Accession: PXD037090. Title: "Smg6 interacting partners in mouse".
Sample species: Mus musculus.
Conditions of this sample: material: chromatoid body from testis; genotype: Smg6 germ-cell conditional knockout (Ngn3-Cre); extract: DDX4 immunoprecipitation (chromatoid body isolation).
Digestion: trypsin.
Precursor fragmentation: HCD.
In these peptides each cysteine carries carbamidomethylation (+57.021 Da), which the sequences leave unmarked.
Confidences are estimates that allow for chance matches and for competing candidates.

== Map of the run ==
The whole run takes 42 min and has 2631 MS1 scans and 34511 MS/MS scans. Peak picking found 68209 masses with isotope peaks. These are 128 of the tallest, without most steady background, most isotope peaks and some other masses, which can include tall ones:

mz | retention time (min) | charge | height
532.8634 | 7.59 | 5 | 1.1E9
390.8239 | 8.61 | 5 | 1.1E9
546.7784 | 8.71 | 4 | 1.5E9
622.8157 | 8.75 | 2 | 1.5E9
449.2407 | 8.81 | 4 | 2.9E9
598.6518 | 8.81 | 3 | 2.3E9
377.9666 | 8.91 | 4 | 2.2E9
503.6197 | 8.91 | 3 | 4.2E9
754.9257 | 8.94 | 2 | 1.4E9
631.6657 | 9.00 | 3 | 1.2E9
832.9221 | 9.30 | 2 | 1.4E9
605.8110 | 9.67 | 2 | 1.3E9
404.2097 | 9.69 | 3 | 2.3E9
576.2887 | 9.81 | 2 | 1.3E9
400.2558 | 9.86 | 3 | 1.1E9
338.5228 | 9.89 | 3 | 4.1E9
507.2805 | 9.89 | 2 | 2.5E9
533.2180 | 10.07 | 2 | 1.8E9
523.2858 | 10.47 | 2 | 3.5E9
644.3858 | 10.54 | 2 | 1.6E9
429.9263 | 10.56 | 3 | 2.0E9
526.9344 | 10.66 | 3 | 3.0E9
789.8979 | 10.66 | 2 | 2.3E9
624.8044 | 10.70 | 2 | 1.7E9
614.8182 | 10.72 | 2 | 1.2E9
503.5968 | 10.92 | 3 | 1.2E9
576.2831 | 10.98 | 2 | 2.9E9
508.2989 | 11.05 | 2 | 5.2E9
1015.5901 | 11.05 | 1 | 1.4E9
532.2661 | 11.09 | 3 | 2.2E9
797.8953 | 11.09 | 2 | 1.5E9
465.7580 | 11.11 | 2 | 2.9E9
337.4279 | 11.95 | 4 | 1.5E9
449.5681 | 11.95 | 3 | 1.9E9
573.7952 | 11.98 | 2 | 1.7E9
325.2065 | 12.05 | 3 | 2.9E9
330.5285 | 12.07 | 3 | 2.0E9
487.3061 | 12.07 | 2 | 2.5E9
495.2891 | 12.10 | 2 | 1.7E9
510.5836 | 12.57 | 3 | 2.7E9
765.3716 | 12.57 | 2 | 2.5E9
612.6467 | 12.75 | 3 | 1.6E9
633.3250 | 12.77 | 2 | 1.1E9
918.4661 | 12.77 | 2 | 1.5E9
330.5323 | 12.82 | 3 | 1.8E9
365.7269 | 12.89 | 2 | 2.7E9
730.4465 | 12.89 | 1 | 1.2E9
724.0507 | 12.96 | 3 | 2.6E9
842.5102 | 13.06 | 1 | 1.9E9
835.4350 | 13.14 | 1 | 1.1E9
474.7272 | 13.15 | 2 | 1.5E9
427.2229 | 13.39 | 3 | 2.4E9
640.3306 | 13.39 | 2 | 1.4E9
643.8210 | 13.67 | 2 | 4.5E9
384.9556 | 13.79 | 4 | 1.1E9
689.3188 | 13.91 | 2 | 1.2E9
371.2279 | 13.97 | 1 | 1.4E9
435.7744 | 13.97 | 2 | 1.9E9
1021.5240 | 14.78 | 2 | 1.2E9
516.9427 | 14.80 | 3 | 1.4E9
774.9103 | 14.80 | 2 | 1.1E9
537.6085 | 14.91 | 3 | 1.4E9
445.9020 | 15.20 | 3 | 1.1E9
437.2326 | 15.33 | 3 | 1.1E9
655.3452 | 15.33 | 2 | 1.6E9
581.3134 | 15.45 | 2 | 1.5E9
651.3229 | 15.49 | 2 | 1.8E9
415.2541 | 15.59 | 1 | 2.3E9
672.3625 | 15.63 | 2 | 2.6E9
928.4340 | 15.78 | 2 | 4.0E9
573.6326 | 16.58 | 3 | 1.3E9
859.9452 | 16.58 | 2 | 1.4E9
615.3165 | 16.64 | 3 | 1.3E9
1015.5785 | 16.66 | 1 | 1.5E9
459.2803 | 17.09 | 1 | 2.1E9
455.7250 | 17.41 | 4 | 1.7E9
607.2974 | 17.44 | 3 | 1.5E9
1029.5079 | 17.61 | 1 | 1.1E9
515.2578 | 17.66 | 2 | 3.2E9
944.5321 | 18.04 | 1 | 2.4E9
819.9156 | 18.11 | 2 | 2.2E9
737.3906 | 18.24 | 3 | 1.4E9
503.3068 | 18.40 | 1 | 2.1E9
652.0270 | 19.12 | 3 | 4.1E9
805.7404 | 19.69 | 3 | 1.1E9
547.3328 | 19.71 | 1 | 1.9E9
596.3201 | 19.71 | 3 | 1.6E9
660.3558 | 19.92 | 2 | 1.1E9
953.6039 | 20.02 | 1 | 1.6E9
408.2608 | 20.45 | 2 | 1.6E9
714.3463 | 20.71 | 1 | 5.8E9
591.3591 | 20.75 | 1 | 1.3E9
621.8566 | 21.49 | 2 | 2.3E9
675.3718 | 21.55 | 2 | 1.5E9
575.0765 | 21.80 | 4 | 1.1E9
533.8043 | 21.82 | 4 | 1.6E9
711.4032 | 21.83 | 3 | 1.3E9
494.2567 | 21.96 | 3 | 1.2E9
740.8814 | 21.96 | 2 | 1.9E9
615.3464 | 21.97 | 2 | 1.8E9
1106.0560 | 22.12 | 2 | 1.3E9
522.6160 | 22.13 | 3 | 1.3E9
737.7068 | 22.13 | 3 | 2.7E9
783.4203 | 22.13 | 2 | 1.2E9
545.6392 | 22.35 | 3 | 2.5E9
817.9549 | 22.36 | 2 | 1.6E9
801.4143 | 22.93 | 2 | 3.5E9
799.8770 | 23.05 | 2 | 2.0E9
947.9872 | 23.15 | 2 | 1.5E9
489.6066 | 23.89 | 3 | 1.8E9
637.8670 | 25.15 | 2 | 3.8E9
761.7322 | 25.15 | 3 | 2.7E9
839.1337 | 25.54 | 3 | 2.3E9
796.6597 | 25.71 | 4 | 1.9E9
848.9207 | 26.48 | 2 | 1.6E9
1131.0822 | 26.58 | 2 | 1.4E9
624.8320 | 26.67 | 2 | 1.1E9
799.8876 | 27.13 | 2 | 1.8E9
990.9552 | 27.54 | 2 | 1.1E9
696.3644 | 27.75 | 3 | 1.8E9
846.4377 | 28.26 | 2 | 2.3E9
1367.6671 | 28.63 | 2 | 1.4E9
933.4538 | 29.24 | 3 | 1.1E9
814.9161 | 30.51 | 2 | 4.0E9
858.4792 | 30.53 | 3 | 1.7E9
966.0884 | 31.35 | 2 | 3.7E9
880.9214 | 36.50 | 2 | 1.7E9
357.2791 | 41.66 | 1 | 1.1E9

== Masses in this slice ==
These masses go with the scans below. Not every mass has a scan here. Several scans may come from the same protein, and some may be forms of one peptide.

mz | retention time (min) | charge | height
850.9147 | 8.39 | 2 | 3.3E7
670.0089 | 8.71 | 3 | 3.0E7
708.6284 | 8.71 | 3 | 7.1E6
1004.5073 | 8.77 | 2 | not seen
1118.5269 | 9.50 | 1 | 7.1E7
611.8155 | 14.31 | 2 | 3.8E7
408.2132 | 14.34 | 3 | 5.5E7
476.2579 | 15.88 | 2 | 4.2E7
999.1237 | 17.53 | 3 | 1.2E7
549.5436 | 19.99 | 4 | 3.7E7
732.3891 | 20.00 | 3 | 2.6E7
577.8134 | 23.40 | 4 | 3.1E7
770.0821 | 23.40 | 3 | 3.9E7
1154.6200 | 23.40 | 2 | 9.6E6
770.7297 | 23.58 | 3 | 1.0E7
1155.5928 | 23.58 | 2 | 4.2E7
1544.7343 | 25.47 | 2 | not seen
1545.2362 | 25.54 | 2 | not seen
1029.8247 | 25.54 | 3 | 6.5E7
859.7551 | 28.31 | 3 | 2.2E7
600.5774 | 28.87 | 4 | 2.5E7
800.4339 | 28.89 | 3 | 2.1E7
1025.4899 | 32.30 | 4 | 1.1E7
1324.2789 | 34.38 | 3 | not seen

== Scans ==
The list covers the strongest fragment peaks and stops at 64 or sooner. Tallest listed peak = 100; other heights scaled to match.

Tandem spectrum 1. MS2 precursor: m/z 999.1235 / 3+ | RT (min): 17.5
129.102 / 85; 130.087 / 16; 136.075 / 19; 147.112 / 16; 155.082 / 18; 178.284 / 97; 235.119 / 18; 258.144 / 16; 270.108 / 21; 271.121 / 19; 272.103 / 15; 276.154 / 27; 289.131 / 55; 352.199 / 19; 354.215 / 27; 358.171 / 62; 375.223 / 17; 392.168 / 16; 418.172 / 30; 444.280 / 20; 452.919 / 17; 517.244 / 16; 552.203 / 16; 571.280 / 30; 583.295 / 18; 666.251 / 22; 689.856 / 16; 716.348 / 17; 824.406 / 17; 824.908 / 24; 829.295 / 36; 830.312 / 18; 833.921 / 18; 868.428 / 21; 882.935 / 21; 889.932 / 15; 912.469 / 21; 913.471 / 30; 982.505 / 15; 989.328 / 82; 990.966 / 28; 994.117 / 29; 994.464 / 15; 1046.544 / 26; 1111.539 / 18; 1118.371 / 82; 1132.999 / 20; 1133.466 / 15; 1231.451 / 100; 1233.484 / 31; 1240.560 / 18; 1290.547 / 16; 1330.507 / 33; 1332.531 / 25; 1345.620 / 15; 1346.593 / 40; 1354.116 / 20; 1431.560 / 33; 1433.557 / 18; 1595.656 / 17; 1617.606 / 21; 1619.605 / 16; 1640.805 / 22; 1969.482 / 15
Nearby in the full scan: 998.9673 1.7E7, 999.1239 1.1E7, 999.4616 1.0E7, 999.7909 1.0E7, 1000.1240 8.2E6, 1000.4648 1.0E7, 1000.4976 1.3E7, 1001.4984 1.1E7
Proposed peptide: CKEVTLHKDGPLGETVLECYNCGCR
Conf.: 0.99
Protein: Regulator of nonsense transcripts 1 (Upf1, Q9EPU0)
Labelled peaks:
m/z 1231.451: y9
m/z 989.328: y7
m/z 1118.371: y8
m/z 289.131: b2
m/z 829.295: y6
m/z 1431.560: y11
m/z 1330.507: y10
m/z 418.172: b3
m/z 824.908: b15-NH3++
m/z 666.251: y5
m/z 270.108: DGP internal
m/z 868.428: b7
m/z 1617.606: y13
m/z 882.935: b16++
m/z 1132.999: y19++
m/z 1354.116: y23++
m/z 271.121: b2-H2O
m/z 136.075: imm Y
m/z 155.082: GP internal
m/z 1111.539: b9
m/z 824.406: b15-H2O++
m/z 689.856: b12++
m/z 552.203: y4
m/z 392.168: y3
m/z 517.244: b4
m/z 258.144: KE internal
m/z 272.103: b2-NH3
m/z 1345.620: y23-NH3++

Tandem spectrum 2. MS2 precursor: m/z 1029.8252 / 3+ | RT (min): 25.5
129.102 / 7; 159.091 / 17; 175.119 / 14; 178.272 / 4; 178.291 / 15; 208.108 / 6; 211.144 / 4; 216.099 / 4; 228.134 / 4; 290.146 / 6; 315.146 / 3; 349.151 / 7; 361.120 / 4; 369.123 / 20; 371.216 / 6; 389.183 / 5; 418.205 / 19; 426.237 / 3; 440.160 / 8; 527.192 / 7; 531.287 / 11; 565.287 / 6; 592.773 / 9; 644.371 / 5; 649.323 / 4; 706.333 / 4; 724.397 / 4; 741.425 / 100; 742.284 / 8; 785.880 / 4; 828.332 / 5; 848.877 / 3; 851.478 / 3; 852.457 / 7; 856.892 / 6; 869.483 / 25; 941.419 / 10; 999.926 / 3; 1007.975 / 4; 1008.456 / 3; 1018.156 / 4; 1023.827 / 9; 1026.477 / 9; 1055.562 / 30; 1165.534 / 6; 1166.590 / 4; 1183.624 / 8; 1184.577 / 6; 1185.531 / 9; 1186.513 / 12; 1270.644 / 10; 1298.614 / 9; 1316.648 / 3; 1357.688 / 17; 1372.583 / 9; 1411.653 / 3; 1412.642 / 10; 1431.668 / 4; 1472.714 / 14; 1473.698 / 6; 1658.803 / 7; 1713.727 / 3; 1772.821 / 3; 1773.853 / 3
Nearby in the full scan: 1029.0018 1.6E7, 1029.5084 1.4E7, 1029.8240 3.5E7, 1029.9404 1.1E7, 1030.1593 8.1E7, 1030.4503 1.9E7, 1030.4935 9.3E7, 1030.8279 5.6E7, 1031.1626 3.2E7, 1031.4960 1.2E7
Proposed peptide: QPCASQSSLKDINWDSSQWQPLIQDR
Conf.: 0.99
Protein: Regulator of nonsense transcripts 1 (Upf1, Q9EPU0)
Labelled peaks:
m/z 741.425: y6
m/z 1055.562: y8
m/z 869.483: y7
m/z 369.123: b3-NH3
m/z 418.205: y3
m/z 159.091: imm W
m/z 1357.688: y11
m/z 1472.714: y12
m/z 175.119: y1
m/z 531.287: y4
m/z 1270.644: y10
m/z 1412.642: b13-NH3
m/z 941.419: b9-H2O
m/z 1298.614: b12-NH3
m/z 1023.827: p-H2O+++
m/z 1185.531: b11-NH3
m/z 592.773: b11-H2O++
m/z 440.160: b4-NH3
m/z 1183.624: y9
m/z 742.284: b7-NH3
m/z 852.457: y7-NH3
m/z 527.192: b5-NH3
m/z 1658.803: y13
m/z 208.108: b2-H2O
m/z 290.146: y2
m/z 371.216: y6++
m/z 856.892: b15-H2O++
m/z 644.371: y5
m/z 828.332: b8-H2O
m/z 724.397: y6-NH3
m/z 228.134: IN internal
m/z 211.144: PL internal
m/z 706.333: b13-H2O++
m/z 1431.668: y24++
m/z 216.099: SQ internal
m/z 1166.590: y9-NH3
m/z 1772.821: y14
m/z 315.146: QW internal
m/z 426.237: y7-H2O++
m/z 1411.653: b13-H2O
m/z 851.478: y7-H2O

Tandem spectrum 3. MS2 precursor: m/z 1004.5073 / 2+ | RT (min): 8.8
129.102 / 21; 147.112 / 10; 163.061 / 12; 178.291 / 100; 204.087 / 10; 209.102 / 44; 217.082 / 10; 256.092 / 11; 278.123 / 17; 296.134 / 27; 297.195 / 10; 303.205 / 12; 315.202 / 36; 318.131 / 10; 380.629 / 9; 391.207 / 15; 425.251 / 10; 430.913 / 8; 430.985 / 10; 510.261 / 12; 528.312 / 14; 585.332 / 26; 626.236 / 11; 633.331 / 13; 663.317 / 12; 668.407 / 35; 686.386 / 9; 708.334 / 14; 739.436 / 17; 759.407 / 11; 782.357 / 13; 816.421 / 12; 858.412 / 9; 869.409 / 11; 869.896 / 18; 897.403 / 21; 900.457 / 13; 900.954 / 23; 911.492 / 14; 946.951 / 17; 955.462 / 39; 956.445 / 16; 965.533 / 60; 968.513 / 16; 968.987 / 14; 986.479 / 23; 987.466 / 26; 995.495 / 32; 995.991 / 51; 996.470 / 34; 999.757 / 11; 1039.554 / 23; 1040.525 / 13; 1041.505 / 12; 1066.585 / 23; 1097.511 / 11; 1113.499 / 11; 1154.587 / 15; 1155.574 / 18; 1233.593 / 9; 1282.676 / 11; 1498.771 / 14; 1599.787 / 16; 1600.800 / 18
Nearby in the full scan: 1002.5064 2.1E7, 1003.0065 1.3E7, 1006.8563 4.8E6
Proposed peptide: AHSITSEKDAGPQTGPGAGVK
Conf.: 0.99
Protein: BTB/POZ domain-containing protein KCTD19 (Kctd19, Q562E2)
Labelled peaks:
m/z 995.991: p-NH3++
m/z 209.102: b2
m/z 995.495: p-H2O++
m/z 296.134: b3
m/z 585.332: y7
m/z 1039.554: y12
m/z 900.954: y19++ isotope
m/z 129.102: y1-H2O
m/z 1600.800: y17 isotope
m/z 278.123: b3-H2O
m/z 968.513: y11
m/z 1599.787: y17
m/z 1154.587: y13
m/z 391.207: b4-H2O
m/z 968.987: y20++
m/z 911.492: y10
m/z 528.312: y6
m/z 1498.771: y16
m/z 708.334: b7-H2O
m/z 633.331: y14-NH3++
m/z 900.457: y19++
m/z 510.261: b5
m/z 303.205: y3
m/z 1282.676: y14
m/z 1097.511: b11
m/z 147.112: y1
m/z 318.131: TSE internal
m/z 686.386: y8

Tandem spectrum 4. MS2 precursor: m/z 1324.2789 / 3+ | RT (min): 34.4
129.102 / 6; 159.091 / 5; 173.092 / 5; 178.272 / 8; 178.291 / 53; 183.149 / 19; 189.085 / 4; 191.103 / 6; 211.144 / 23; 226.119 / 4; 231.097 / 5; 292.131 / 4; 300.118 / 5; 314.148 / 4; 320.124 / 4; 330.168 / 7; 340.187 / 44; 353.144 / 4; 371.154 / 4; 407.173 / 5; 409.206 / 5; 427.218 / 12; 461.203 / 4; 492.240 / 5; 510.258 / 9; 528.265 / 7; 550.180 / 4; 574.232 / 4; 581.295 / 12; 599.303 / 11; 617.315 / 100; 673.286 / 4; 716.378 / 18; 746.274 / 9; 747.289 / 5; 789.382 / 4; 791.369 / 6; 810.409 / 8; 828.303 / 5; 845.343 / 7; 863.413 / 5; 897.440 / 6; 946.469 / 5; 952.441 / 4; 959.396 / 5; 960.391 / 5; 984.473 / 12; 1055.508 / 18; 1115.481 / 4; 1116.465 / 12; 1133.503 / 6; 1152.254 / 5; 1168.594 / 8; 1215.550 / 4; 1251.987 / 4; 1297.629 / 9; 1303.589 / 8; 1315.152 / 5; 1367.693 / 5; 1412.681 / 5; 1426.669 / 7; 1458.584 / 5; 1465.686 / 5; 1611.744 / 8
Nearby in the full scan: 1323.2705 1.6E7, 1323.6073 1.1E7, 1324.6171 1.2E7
Proposed peptide: GFDFQWPQPDKPMFFYVTQGQEEIASSGTSYLNR
Conf.: 0.90
Protein: Regulator of nonsense transcripts 1 (Upf1, Q9EPU0)
Labelled peaks:
m/z 1055.508: y10
m/z 984.473: y9
m/z 1297.629: y12
m/z 1168.594: y11
m/z 810.409: y7
m/z 1611.744: y15
m/z 1426.669: y13
m/z 897.440: y8
m/z 159.091: imm W
m/z 320.124: b3
m/z 292.131: a3

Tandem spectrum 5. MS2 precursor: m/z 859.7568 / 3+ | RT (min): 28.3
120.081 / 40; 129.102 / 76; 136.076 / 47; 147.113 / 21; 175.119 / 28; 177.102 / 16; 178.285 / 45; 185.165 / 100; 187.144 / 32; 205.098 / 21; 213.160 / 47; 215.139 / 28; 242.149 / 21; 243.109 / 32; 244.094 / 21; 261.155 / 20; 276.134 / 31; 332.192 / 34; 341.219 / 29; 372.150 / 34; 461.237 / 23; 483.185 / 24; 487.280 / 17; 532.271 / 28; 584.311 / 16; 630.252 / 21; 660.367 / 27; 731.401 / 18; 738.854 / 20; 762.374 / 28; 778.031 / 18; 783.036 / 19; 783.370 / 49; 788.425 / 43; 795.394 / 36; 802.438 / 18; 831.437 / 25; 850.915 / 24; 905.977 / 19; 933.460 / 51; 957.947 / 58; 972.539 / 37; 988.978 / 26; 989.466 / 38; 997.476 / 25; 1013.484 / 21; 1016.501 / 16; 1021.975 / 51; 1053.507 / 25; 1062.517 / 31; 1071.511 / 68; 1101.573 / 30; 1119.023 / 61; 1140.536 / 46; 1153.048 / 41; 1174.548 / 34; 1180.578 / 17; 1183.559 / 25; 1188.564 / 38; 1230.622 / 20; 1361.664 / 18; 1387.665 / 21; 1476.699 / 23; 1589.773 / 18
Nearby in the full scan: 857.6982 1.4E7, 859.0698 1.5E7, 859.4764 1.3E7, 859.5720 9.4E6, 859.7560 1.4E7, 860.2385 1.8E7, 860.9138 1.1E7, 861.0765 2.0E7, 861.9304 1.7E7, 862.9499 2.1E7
Proposed peptide: VLQNEQFELDMEEAIQKAEANK
Conf.: 0.99
Protein: Meiosis-specific nuclear structural protein 1 (Mns1, Q61884)
Labelled peaks:
m/z 185.165: a2
m/z 129.102: y1-H2O
m/z 1119.023: y19++
m/z 933.460: y16++
m/z 213.160: b2
m/z 788.425: y7
m/z 120.081: imm F
m/z 972.539: y9
m/z 795.394: y14++
m/z 332.192: y3
m/z 372.150: QNE internal
m/z 1174.548: y20-NH3++
m/z 243.109: QN internal
m/z 276.134: QF internal
m/z 1101.573: b9
m/z 341.219: b3
m/z 532.271: y5
m/z 660.367: y6
m/z 988.978: y17-NH3++
m/z 997.476: y17++
m/z 850.915: y15-H2O++
m/z 1476.699: y13
m/z 461.237: y4
m/z 147.113: y1
m/z 242.149: LQ internal
m/z 244.094: NE internal
m/z 261.155: y2
m/z 1230.622: y11
m/z 738.854: y13++
m/z 1589.773: y14
m/z 1361.664: y12
m/z 584.311: b5

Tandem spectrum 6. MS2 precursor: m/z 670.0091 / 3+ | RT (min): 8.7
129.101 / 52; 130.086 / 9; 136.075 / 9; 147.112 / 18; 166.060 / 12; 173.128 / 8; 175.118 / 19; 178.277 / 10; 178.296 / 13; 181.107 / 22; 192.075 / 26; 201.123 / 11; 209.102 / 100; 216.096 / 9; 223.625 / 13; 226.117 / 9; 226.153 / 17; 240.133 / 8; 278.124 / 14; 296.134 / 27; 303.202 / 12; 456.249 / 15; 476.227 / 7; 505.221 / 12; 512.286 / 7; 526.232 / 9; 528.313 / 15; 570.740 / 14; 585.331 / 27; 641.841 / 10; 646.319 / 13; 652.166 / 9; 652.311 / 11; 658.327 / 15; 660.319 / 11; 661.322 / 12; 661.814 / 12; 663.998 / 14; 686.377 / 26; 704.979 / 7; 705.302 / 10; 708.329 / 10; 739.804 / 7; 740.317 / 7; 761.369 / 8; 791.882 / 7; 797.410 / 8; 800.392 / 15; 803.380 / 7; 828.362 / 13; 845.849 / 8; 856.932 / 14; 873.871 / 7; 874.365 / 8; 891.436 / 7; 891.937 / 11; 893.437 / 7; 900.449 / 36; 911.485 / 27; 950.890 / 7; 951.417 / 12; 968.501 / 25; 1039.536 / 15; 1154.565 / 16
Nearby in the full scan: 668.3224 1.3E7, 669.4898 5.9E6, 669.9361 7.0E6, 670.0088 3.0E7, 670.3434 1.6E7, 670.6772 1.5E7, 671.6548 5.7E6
Same neutral mass as scan 3, in a different charge state and at about the same time. Shared peaks include that scan's y6, y7, y8, y10, y11, y12, y13 and y19++.
Proposed peptide: AHSITSEKDAGPQTGPGAGVK
Conf.: 0.99
Protein: BTB/POZ domain-containing protein KCTD19 (Kctd19, Q562E2)
Labelled peaks:
m/z 209.102: b2
m/z 129.101: y1-H2O
m/z 900.449: y19++
m/z 296.134: b3
m/z 911.485: y10
m/z 585.331: y7
m/z 686.377: y8
m/z 968.501: y11
m/z 181.107: a2
m/z 147.112: y1
m/z 1154.565: y13
m/z 456.249: y10++
m/z 1039.536: y12
m/z 528.313: y6
m/z 800.392: y17++
m/z 856.932: y18++
m/z 663.998: p-H2O+++
m/z 278.124: b3-H2O
m/z 646.319: y20+++
m/z 661.814: b13++
m/z 303.202: y3
m/z 891.937: y19-NH3++
m/z 201.123: SI internal
m/z 708.329: b7-H2O
m/z 641.841: y14++
m/z 226.117: PQ internal
m/z 130.086: y1-NH3
m/z 173.128: SI-CO internal
m/z 797.410: y9-NH3
m/z 476.227: b9-H2O++
m/z 791.882: y17-NH3++
m/z 891.436: y19-H2O++

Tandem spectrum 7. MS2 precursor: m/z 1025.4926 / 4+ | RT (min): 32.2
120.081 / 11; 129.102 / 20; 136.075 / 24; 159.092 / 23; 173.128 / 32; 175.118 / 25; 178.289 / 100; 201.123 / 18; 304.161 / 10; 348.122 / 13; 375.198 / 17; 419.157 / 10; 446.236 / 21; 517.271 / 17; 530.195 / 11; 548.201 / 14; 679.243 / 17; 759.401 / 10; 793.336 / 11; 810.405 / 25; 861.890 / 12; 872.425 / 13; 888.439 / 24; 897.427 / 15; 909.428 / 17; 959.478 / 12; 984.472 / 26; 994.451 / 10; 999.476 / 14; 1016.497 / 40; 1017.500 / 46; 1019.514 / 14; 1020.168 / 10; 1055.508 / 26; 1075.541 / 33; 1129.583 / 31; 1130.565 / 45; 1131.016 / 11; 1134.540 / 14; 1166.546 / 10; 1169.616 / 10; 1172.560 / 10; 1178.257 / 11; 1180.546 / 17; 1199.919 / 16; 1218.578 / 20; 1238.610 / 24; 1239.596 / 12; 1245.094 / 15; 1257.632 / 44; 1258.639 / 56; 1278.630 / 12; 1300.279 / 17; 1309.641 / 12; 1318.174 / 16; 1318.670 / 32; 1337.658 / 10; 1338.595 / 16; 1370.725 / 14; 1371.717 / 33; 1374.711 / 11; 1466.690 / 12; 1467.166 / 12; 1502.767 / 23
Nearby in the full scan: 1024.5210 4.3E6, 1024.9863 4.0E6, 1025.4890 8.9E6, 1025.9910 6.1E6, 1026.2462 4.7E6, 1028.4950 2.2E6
Compared with scan 4, the neutral mass is about 128.13 Da heavier. Shared peaks include scan 4's y7, y8, y9 and y10.
Proposed peptide: KGFDFQWPQPDKPMFFYVTQGQEEIASSGTSYLNR
Conf.: 0.60
Protein: Regulator of nonsense transcripts 1 (Upf1, Q9EPU0), if the peptide is right
Labelled peaks:
m/z 984.472: y9
m/z 1055.508: y10
m/z 810.405: y7
m/z 175.118: y1
m/z 136.075: imm Y
m/z 159.092: imm W
m/z 909.428: b7
m/z 1180.546: b19++
m/z 897.427: y8
m/z 1134.540: b9
m/z 861.890: y16-NH3++
m/z 120.081: imm F

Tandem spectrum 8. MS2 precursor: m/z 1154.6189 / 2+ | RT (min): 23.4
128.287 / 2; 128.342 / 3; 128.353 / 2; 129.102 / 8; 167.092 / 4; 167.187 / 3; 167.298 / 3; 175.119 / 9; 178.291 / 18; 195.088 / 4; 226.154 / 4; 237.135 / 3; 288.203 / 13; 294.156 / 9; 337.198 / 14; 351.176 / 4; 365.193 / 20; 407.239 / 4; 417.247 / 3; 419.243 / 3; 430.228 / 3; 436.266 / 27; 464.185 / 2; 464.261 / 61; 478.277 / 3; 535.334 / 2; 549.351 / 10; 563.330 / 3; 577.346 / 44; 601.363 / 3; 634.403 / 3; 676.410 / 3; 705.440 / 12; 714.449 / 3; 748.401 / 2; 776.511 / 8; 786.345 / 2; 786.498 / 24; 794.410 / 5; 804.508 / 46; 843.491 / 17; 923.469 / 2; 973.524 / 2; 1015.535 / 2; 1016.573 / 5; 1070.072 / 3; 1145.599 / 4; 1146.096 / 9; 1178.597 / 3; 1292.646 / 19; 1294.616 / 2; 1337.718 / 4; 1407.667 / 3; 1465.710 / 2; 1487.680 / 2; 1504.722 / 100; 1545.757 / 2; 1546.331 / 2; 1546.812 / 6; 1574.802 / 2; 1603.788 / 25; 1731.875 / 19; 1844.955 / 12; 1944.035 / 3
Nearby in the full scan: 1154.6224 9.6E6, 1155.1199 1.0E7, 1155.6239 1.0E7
Proposed peptide: GIGHVIKVPDNYGDEIAIELR
Conf.: 0.99
Protein: Regulator of nonsense transcripts 1 (Upf1, Q9EPU0)
Labelled peaks:
m/z 1504.722: y13
m/z 464.261: b5
m/z 804.508: b8
m/z 577.346: b6
m/z 436.266: a5
m/z 1603.788: y14
m/z 786.498: b8-H2O
m/z 365.193: b4
m/z 1731.875: y15
m/z 1292.646: y11
m/z 843.491: y7
m/z 337.198: a4
m/z 288.203: y2
m/z 1844.955: y16
m/z 705.440: b7
m/z 549.351: a6
m/z 175.119: y1
m/z 1146.096: p-NH3++
m/z 294.156: GHV internal
m/z 776.511: a8
m/z 1016.573: b10
m/z 167.092: GH-CO internal
m/z 195.088: GH internal
m/z 407.239: IGHV internal
m/z 1145.599: p-H2O++
m/z 601.363: y5
m/z 237.135: HV internal
m/z 1944.035: y17
m/z 1178.597: y10
m/z 1407.667: y12
m/z 714.449: y6
m/z 417.247: y3
m/z 1487.680: y13-NH3
m/z 1015.535: y9

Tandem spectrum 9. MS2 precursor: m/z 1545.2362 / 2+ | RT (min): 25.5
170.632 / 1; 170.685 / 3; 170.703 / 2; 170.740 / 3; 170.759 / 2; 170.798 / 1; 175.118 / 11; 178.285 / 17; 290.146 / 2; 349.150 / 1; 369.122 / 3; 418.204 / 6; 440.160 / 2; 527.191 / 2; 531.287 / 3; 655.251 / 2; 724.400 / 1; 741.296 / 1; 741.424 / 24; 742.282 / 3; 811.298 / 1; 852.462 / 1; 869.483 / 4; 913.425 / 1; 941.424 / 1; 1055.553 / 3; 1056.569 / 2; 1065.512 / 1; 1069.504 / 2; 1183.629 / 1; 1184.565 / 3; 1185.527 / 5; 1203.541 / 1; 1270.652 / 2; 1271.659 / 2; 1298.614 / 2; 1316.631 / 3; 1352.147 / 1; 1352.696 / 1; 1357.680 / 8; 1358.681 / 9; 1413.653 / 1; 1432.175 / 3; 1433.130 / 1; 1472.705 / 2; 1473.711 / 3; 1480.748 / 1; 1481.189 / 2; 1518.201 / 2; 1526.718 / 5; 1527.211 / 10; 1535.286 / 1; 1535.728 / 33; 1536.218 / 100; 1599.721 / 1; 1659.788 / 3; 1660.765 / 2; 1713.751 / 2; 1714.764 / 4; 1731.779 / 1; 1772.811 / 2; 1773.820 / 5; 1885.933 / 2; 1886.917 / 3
Proposed peptide: QPCASQSSLKDIN(deam)WDSSQWQPLIQDR with an M+1 precursor
Conf.: 0.90
Protein: Regulator of nonsense transcripts 1 (Upf1, Q9EPU0)
Labelled peaks:
m/z 1536.218: p-NH3++
m/z 1535.728: p-H2O++
m/z 741.424: y6
m/z 175.118: y1
m/z 1358.681: y11 isotope
m/z 1357.680: y11
m/z 418.204: y3
m/z 1185.527: b11-NH3
m/z 1773.820: y14
m/z 869.483: y7
m/z 1714.764: b15-H2O isotope
m/z 1886.917: y15
m/z 531.287: y4
m/z 369.122: b3-NH3
m/z 1055.553: y8
m/z 1316.631: y22++
m/z 742.282: b7-NH3
m/z 1473.711: y12 isotope
m/z 1432.175: y24++
m/z 440.160: b4-NH3
m/z 527.191: b5-NH3
m/z 1472.705: y12
m/z 1713.751: b15-H2O
m/z 1271.659: y10 isotope
m/z 655.251: b6-NH3
m/z 290.146: y2
m/z 1270.652: y10
m/z 1069.504: b10-H2O
m/z 1298.614: b12-NH3
m/z 1352.147: y23++
m/z 852.462: y7-NH3
m/z 1183.629: y9
m/z 1599.721: b14-NH3
m/z 1731.779: b15
m/z 1065.512: y17++
m/z 724.400: y6-NH3
m/z 741.296: b7-H2O
m/z 941.424: b9-H2O

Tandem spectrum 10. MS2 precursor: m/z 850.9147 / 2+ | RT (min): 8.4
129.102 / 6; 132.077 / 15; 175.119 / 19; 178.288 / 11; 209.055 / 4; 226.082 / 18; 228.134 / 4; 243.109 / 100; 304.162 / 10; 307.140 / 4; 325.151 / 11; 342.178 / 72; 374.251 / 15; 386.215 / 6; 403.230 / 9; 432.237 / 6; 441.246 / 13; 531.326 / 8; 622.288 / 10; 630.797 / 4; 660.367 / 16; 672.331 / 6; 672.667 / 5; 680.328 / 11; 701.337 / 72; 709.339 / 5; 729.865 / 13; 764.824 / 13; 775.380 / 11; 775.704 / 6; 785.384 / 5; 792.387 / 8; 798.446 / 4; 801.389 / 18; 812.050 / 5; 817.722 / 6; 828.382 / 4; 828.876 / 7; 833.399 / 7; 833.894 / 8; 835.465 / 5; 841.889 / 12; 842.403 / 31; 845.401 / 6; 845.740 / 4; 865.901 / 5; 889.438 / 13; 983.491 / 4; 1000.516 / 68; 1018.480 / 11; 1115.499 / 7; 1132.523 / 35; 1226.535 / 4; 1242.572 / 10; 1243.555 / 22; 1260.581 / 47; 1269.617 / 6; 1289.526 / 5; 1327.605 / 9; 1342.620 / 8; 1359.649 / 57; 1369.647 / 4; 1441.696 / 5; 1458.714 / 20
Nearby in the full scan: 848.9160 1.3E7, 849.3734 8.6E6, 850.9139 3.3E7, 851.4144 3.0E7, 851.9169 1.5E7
Proposed peptide: NQVVQNENDEKVER
Conf.: 0.99
Protein: Meiosis-specific nuclear structural protein 1 (Mns1, Q61884)
Labelled peaks:
m/z 243.109: b2
m/z 342.178: b3
m/z 1359.649: y11
m/z 1260.581: y10
m/z 1132.523: y9
m/z 842.403: p-NH3++
m/z 1243.555: y10-NH3
m/z 1458.714: y12
m/z 175.119: y1
m/z 226.082: b2-NH3
m/z 660.367: y5
m/z 441.246: b4
m/z 889.438: y7
m/z 729.865: y12++
m/z 680.328: y11++
m/z 325.151: b3-NH3
m/z 1018.480: y8
m/z 304.162: y2
m/z 622.288: y10-NH3++
m/z 1242.572: y10-H2O
m/z 403.230: y3
m/z 531.326: y4
m/z 1342.620: y11-NH3
m/z 1115.499: y9-NH3
m/z 785.384: y13-NH3++
m/z 1441.696: y12-NH3
m/z 630.797: y10++
m/z 228.134: QV internal

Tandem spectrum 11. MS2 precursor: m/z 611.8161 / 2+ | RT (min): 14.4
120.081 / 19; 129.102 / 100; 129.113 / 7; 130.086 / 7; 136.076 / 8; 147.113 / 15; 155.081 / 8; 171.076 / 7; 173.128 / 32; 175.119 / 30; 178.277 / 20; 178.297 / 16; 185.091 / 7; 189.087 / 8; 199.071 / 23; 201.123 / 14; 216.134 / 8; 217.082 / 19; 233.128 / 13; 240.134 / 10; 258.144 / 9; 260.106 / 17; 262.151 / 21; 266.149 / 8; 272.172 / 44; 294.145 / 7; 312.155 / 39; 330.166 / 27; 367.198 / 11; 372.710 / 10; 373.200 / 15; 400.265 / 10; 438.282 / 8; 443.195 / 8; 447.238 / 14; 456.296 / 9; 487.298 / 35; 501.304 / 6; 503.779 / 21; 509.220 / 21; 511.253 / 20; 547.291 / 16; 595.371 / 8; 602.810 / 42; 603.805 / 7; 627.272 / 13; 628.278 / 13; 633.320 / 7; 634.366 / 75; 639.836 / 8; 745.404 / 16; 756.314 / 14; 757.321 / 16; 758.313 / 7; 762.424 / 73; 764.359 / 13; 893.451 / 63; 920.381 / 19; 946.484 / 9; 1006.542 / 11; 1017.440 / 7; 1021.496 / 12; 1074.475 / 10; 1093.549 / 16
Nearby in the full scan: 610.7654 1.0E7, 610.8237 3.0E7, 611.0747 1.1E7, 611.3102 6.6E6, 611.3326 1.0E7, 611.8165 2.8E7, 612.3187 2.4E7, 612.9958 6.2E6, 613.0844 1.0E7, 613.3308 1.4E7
Proposed peptide: ESLMQFSKPR
Conf.: 0.99
Protein: Regulator of nonsense transcripts 1 (Upf1, Q9EPU0)
Labelled peaks:
m/z 634.366: y5
m/z 762.424: y6
m/z 272.172: y2
m/z 602.810: p-H2O++
m/z 312.155: b3-H2O
m/z 487.298: y4
m/z 173.128: SL-CO internal
m/z 175.119: y1
m/z 330.166: b3
m/z 199.071: b2-H2O
m/z 503.779: y8++
m/z 120.081: imm F
m/z 217.082: b2
m/z 260.106: MQ internal
m/z 547.291: y9++
m/z 745.404: y6-NH3
m/z 373.200: y6-NH3++
m/z 447.238: y7++
m/z 201.123: SL internal
m/z 1006.542: y8
m/z 400.265: y3
m/z 372.710: y6-H2O++
m/z 189.087: a2
m/z 443.195: b4-H2O
m/z 216.134: SK internal
m/z 129.113: imm R

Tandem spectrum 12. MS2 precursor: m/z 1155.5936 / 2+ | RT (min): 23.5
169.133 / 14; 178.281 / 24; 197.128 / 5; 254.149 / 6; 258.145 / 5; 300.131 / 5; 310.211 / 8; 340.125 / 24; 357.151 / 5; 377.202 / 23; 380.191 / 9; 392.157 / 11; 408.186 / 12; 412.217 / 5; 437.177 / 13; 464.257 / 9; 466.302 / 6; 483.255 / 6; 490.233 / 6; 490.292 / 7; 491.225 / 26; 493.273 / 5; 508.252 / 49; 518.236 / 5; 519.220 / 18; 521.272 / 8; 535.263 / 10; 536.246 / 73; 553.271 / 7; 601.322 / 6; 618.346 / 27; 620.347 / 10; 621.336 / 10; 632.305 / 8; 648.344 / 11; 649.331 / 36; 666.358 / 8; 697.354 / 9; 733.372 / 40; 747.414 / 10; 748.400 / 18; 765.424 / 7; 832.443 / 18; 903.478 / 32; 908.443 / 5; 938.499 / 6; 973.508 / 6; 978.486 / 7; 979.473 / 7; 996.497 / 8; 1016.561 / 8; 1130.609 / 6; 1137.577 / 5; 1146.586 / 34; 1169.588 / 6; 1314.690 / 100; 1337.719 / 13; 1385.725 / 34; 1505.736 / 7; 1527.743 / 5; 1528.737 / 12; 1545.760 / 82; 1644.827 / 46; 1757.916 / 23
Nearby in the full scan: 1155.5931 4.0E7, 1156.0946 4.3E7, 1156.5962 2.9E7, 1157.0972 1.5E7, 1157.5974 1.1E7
Proposed peptide: QGNGPVLVCAPSNIAVDQLTEK
Conf.: 0.99
Protein: Regulator of nonsense transcripts 1 (Upf1, Q9EPU0)
Labelled peaks:
m/z 1314.690: y12
m/z 1545.760: y14
m/z 536.246: b6-NH3
m/z 1644.827: y15
m/z 733.372: y6
m/z 649.331: b7-NH3
m/z 1385.725: y13
m/z 1146.586: p-H2O++
m/z 903.478: y8
m/z 618.346: y5
m/z 340.125: b4-NH3
m/z 377.202: y3
m/z 1757.916: y16
m/z 832.443: y7
m/z 748.400: b8-NH3
m/z 169.133: PV-CO internal
m/z 437.177: b5-NH3
m/z 1528.737: y14-NH3
m/z 648.344: b7-H2O
m/z 747.414: b8-H2O
m/z 535.263: b6-H2O
m/z 1016.561: y9
m/z 996.497: b10
m/z 666.358: b7
m/z 310.211: PVL internal
m/z 490.292: y4
m/z 979.473: b10-NH3
m/z 553.271: b6
m/z 978.486: b10-H2O
m/z 765.424: b8
m/z 483.255: PSNIA internal
m/z 254.149: GPV internal
m/z 601.322: y5-NH3
m/z 1130.609: y10
m/z 197.128: PV internal
m/z 258.145: y2-H2O
m/z 1527.743: y14-H2O
m/z 357.151: b4
m/z 412.217: PSNI internal
m/z 300.131: b3

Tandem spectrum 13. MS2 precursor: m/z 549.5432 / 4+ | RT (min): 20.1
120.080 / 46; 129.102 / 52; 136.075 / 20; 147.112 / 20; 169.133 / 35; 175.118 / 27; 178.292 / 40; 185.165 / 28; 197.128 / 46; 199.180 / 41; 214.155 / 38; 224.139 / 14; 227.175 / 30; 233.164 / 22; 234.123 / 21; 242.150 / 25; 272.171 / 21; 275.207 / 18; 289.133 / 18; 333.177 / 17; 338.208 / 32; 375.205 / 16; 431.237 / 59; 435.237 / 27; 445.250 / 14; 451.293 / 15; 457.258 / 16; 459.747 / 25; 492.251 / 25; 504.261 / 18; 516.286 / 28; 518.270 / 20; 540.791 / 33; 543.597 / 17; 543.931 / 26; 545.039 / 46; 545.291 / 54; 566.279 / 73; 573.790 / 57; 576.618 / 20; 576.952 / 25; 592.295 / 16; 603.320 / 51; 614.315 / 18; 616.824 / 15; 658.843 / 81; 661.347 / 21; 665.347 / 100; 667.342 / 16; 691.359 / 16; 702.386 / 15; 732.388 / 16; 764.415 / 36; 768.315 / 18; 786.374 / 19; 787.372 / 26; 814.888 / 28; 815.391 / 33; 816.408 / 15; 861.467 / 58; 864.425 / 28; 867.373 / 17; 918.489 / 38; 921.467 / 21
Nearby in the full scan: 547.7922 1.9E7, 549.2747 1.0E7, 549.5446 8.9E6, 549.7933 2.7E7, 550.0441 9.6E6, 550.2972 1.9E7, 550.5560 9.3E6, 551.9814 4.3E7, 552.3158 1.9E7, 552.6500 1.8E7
Proposed peptide: QLILVGDHCQLGPVVMCKK
Conf.: 0.99
Protein: Regulator of nonsense transcripts 1 (Upf1, Q9EPU0)
Labelled peaks:
m/z 665.347: y5
m/z 658.843: b12-H2O++
m/z 566.279: y4
m/z 431.237: y7++
m/z 861.467: y7
m/z 573.790: b10-H2O++
m/z 545.291: p-NH3++++
m/z 129.102: y1-H2O
m/z 197.128: PV internal
m/z 545.039: p-H2O++++
m/z 199.180: LI-CO internal
m/z 214.155: a2
m/z 918.489: y8
m/z 764.415: y6
m/z 169.133: PV-CO internal
m/z 815.391: y14++ isotope
m/z 338.208: b3-NH3
m/z 227.175: LI internal
m/z 516.286: y9++
m/z 864.425: y15++
m/z 814.888: y14++
m/z 435.237: y3
m/z 543.931: y14+++ isotope
m/z 242.150: b2
m/z 576.952: y15+++ isotope
m/z 459.747: y8++
m/z 576.618: y15+++
m/z 147.112: y1
m/z 786.374: y13++
m/z 289.133: CK internal
m/z 614.315: y16+++
m/z 275.207: y2
m/z 333.177: y5++
m/z 543.597: y14+++
m/z 732.388: p+++
m/z 451.293: b4-NH3
m/z 224.139: b2-H2O
Probably co-isolated: NFILDQTNVSAAAQR (3+, m/z 549.95): y1 175.118, b3 375.205, y4 445.250, y6 603.320, y7 702.386

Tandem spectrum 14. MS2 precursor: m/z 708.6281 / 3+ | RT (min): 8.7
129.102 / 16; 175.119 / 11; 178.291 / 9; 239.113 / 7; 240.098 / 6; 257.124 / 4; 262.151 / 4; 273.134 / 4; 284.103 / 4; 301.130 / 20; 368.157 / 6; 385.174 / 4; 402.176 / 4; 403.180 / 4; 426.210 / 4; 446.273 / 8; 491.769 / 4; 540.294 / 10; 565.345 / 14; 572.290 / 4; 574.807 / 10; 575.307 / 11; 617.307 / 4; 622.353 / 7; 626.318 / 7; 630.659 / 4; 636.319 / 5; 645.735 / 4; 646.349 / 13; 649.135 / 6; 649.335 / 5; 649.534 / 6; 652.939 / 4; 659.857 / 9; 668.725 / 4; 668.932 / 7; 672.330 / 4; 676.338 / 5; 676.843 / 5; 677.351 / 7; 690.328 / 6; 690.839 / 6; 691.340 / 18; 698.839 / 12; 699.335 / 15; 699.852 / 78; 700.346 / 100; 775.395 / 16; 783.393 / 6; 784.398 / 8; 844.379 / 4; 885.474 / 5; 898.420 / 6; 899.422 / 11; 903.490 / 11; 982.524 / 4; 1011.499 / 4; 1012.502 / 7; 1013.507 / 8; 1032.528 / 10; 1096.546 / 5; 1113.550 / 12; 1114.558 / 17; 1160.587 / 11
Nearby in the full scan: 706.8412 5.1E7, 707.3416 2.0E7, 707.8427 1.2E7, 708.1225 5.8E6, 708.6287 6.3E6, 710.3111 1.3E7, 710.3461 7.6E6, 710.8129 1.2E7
Proposed peptide: DDDRTAGIHGDCDDDKYR
Conf.: 0.60
Protein: Zinc finger protein-like 1 (Zfpl1, Q9DB43), if the peptide is right
Labelled peaks:
m/z 175.119: y1
m/z 844.379: b8

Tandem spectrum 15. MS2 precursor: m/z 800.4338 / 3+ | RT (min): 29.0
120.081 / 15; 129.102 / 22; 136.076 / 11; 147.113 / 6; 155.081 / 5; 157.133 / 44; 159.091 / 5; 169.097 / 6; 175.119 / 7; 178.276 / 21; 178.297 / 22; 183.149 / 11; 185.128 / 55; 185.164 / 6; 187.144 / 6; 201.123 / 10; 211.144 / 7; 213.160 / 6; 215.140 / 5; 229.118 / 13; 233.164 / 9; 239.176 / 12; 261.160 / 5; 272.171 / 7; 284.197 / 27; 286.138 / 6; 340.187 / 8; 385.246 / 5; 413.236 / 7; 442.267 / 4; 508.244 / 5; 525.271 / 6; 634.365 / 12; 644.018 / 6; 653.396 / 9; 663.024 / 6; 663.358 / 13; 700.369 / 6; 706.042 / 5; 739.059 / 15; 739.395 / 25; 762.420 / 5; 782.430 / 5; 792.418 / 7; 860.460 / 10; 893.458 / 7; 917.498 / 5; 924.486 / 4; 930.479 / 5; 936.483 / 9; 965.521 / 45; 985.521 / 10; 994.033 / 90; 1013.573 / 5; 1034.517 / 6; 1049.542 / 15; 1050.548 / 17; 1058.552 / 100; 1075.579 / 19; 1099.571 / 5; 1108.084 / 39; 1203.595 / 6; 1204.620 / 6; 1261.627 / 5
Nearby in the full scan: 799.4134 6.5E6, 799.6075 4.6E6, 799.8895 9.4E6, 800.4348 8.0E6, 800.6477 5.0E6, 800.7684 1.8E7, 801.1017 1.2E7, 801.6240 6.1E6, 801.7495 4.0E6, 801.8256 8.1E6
Against scan 11, the neutral mass is about 1176.66 Da heavier. Recurring here: scan 11's y1, y2, y5 and y6.
Proposed peptide: ALVEGPLNNLRESLMQFSKPR
Conf.: 0.99
Protein: Regulator of nonsense transcripts 1 (Upf1, Q9EPU0)
Labelled peaks:
m/z 1058.552: y18++
m/z 994.033: y17++
m/z 185.128: b2
m/z 965.521: y16++
m/z 157.133: a2
m/z 1108.084: y19++
m/z 284.197: b3
m/z 739.395: y19+++ isotope
m/z 1075.579: y9-H2O
m/z 1049.542: y18-H2O++
m/z 120.081: imm F
m/z 739.059: y19+++
m/z 229.118: VE internal
m/z 634.365: y5
m/z 183.149: PL-CO internal
m/z 201.123: SL internal
m/z 985.521: y17-NH3++
m/z 860.460: y14++
m/z 175.119: y1
m/z 211.144: PL internal
m/z 272.171: y2
m/z 893.458: y7
m/z 413.236: b4
m/z 286.138: VEG internal
m/z 213.160: LV internal
m/z 1204.620: y10-H2O
m/z 185.164: LV-CO internal
m/z 1099.571: y19-NH3++
m/z 385.246: a4
m/z 155.081: GP internal
m/z 762.420: y6

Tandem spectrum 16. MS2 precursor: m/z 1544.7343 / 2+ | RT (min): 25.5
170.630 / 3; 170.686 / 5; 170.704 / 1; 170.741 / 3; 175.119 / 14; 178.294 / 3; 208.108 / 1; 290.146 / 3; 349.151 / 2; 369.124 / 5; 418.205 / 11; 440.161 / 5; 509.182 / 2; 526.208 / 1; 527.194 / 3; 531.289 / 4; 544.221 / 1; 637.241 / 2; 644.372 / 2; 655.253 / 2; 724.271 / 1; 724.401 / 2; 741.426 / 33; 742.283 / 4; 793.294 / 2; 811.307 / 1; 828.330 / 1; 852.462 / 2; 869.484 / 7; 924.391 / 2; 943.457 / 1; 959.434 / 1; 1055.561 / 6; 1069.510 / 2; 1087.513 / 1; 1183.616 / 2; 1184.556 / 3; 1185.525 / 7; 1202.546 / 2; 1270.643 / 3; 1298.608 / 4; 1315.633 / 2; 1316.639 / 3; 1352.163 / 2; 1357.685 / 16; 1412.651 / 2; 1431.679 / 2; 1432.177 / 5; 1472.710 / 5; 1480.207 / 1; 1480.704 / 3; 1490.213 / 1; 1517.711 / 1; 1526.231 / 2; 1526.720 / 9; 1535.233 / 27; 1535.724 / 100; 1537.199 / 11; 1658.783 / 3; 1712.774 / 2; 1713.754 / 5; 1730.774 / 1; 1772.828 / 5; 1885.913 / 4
Proposed peptide: QPCASQSSLKDINWDSSQWQPLIQDR with an M+1 precursor
Conf.: 0.99
Protein: Regulator of nonsense transcripts 1 (Upf1, Q9EPU0)
Labelled peaks:
m/z 1535.724: p-NH3++
m/z 741.426: y6
m/z 1535.233: p-H2O++
m/z 1357.685: y11
m/z 175.119: y1
m/z 418.205: y3
m/z 869.484: y7
m/z 1185.525: b11-NH3
m/z 1055.561: y8
m/z 369.124: b3-NH3
m/z 1772.828: y14
m/z 1432.177: y24++ isotope
m/z 440.161: b4-NH3
m/z 1472.710: y12
m/z 1713.754: b15-NH3
m/z 531.289: y4
m/z 742.283: b7-NH3
m/z 1298.608: b12-NH3
m/z 1885.913: y15
m/z 1270.643: y10
m/z 527.194: b5-NH3
m/z 1316.639: b12 isotope
m/z 1658.783: y13
m/z 290.146: y2
m/z 1480.704: y25++ isotope
m/z 655.253: b6-NH3
m/z 1431.679: y24++
m/z 1183.616: y9
m/z 1412.651: b13-NH3
m/z 1315.633: b12
m/z 724.401: y6-NH3
m/z 1069.510: b10-H2O
m/z 644.372: y5
m/z 852.462: y7-NH3
m/z 1202.546: b11
m/z 1712.774: b15-H2O
m/z 544.221: b5
m/z 1730.774: b15
m/z 526.208: b5-H2O
m/z 943.457: y15++
m/z 208.108: b2-H2O
m/z 959.434: b9
m/z 828.330: b8-H2O
m/z 1480.207: y25++
m/z 1087.513: b10

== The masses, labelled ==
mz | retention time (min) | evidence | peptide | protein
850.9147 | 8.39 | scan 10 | NQVVQNENDEKVER | Mns1
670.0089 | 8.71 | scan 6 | AHSITSEKDAGPQTGPGAGVK | Kctd19
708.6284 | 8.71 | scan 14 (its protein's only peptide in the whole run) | DDDRTAGIHGDCDDDKYR (uncertain) | Zfpl1, if the peptide is right (rests on one peptide)
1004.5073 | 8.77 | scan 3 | AHSITSEKDAGPQTGPGAGVK | Kctd19
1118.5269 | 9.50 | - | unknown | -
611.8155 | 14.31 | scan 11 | ESLMQFSKPR | Upf1
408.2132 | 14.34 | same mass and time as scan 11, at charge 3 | ESLMQFSKPR | Upf1
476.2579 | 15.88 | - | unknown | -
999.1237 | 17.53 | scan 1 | CKEVTLHKDGPLGETVLECYNCGCR | Upf1
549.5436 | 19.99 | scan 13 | QLILVGDHCQLGPVVMCKK | Upf1
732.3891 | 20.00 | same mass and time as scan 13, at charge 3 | QLILVGDHCQLGPVVMCKK | Upf1
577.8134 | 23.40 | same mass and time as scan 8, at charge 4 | GIGHVIKVPDNYGDEIAIELR | Upf1
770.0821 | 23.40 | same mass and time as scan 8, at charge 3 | GIGHVIKVPDNYGDEIAIELR | Upf1
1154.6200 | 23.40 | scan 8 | GIGHVIKVPDNYGDEIAIELR | Upf1
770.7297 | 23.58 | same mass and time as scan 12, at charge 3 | QGNGPVLVCAPSNIAVDQLTEK | Upf1
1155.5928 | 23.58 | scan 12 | QGNGPVLVCAPSNIAVDQLTEK | Upf1
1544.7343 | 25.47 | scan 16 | QPCASQSSLKDINWDSSQWQPLIQDR with an M+1 precursor | Upf1
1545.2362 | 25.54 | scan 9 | QPCASQSSLKDIN(deam)WDSSQWQPLIQDR with an M+1 precursor | Upf1
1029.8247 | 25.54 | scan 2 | QPCASQSSLKDINWDSSQWQPLIQDR | Upf1
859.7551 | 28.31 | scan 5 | VLQNEQFELDMEEAIQKAEANK | Mns1
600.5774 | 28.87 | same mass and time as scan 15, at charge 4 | ALVEGPLNNLRESLMQFSKPR | Upf1
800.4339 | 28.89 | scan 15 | ALVEGPLNNLRESLMQFSKPR | Upf1
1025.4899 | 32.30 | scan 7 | KGFDFQWPQPDKPMFFYVTQGQEEIASSGTSYLNR (uncertain) | Upf1, if the peptide is right
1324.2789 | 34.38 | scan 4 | GFDFQWPQPDKPMFFYVTQGQEEIASSGTSYLNR | Upf1

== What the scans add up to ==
- Scans 1, 2, 4, 8, 9, 11, 12, 13, 15 and 16: 8 peptides of Regulator of nonsense transcripts 1 (Upf1, Q9EPU0). These scans cover residues 160-184, 206-231, 382-402, 518-539, 662-680, 740-773 and 903-923 of its 1124 residues. Scan 7 may belong here too.
- Scans 5 and 10: 2 peptides of Meiosis-specific nuclear structural protein 1 (Mns1, Q61884). These scans cover residues 40-53 and 59-80 of its 491 residues.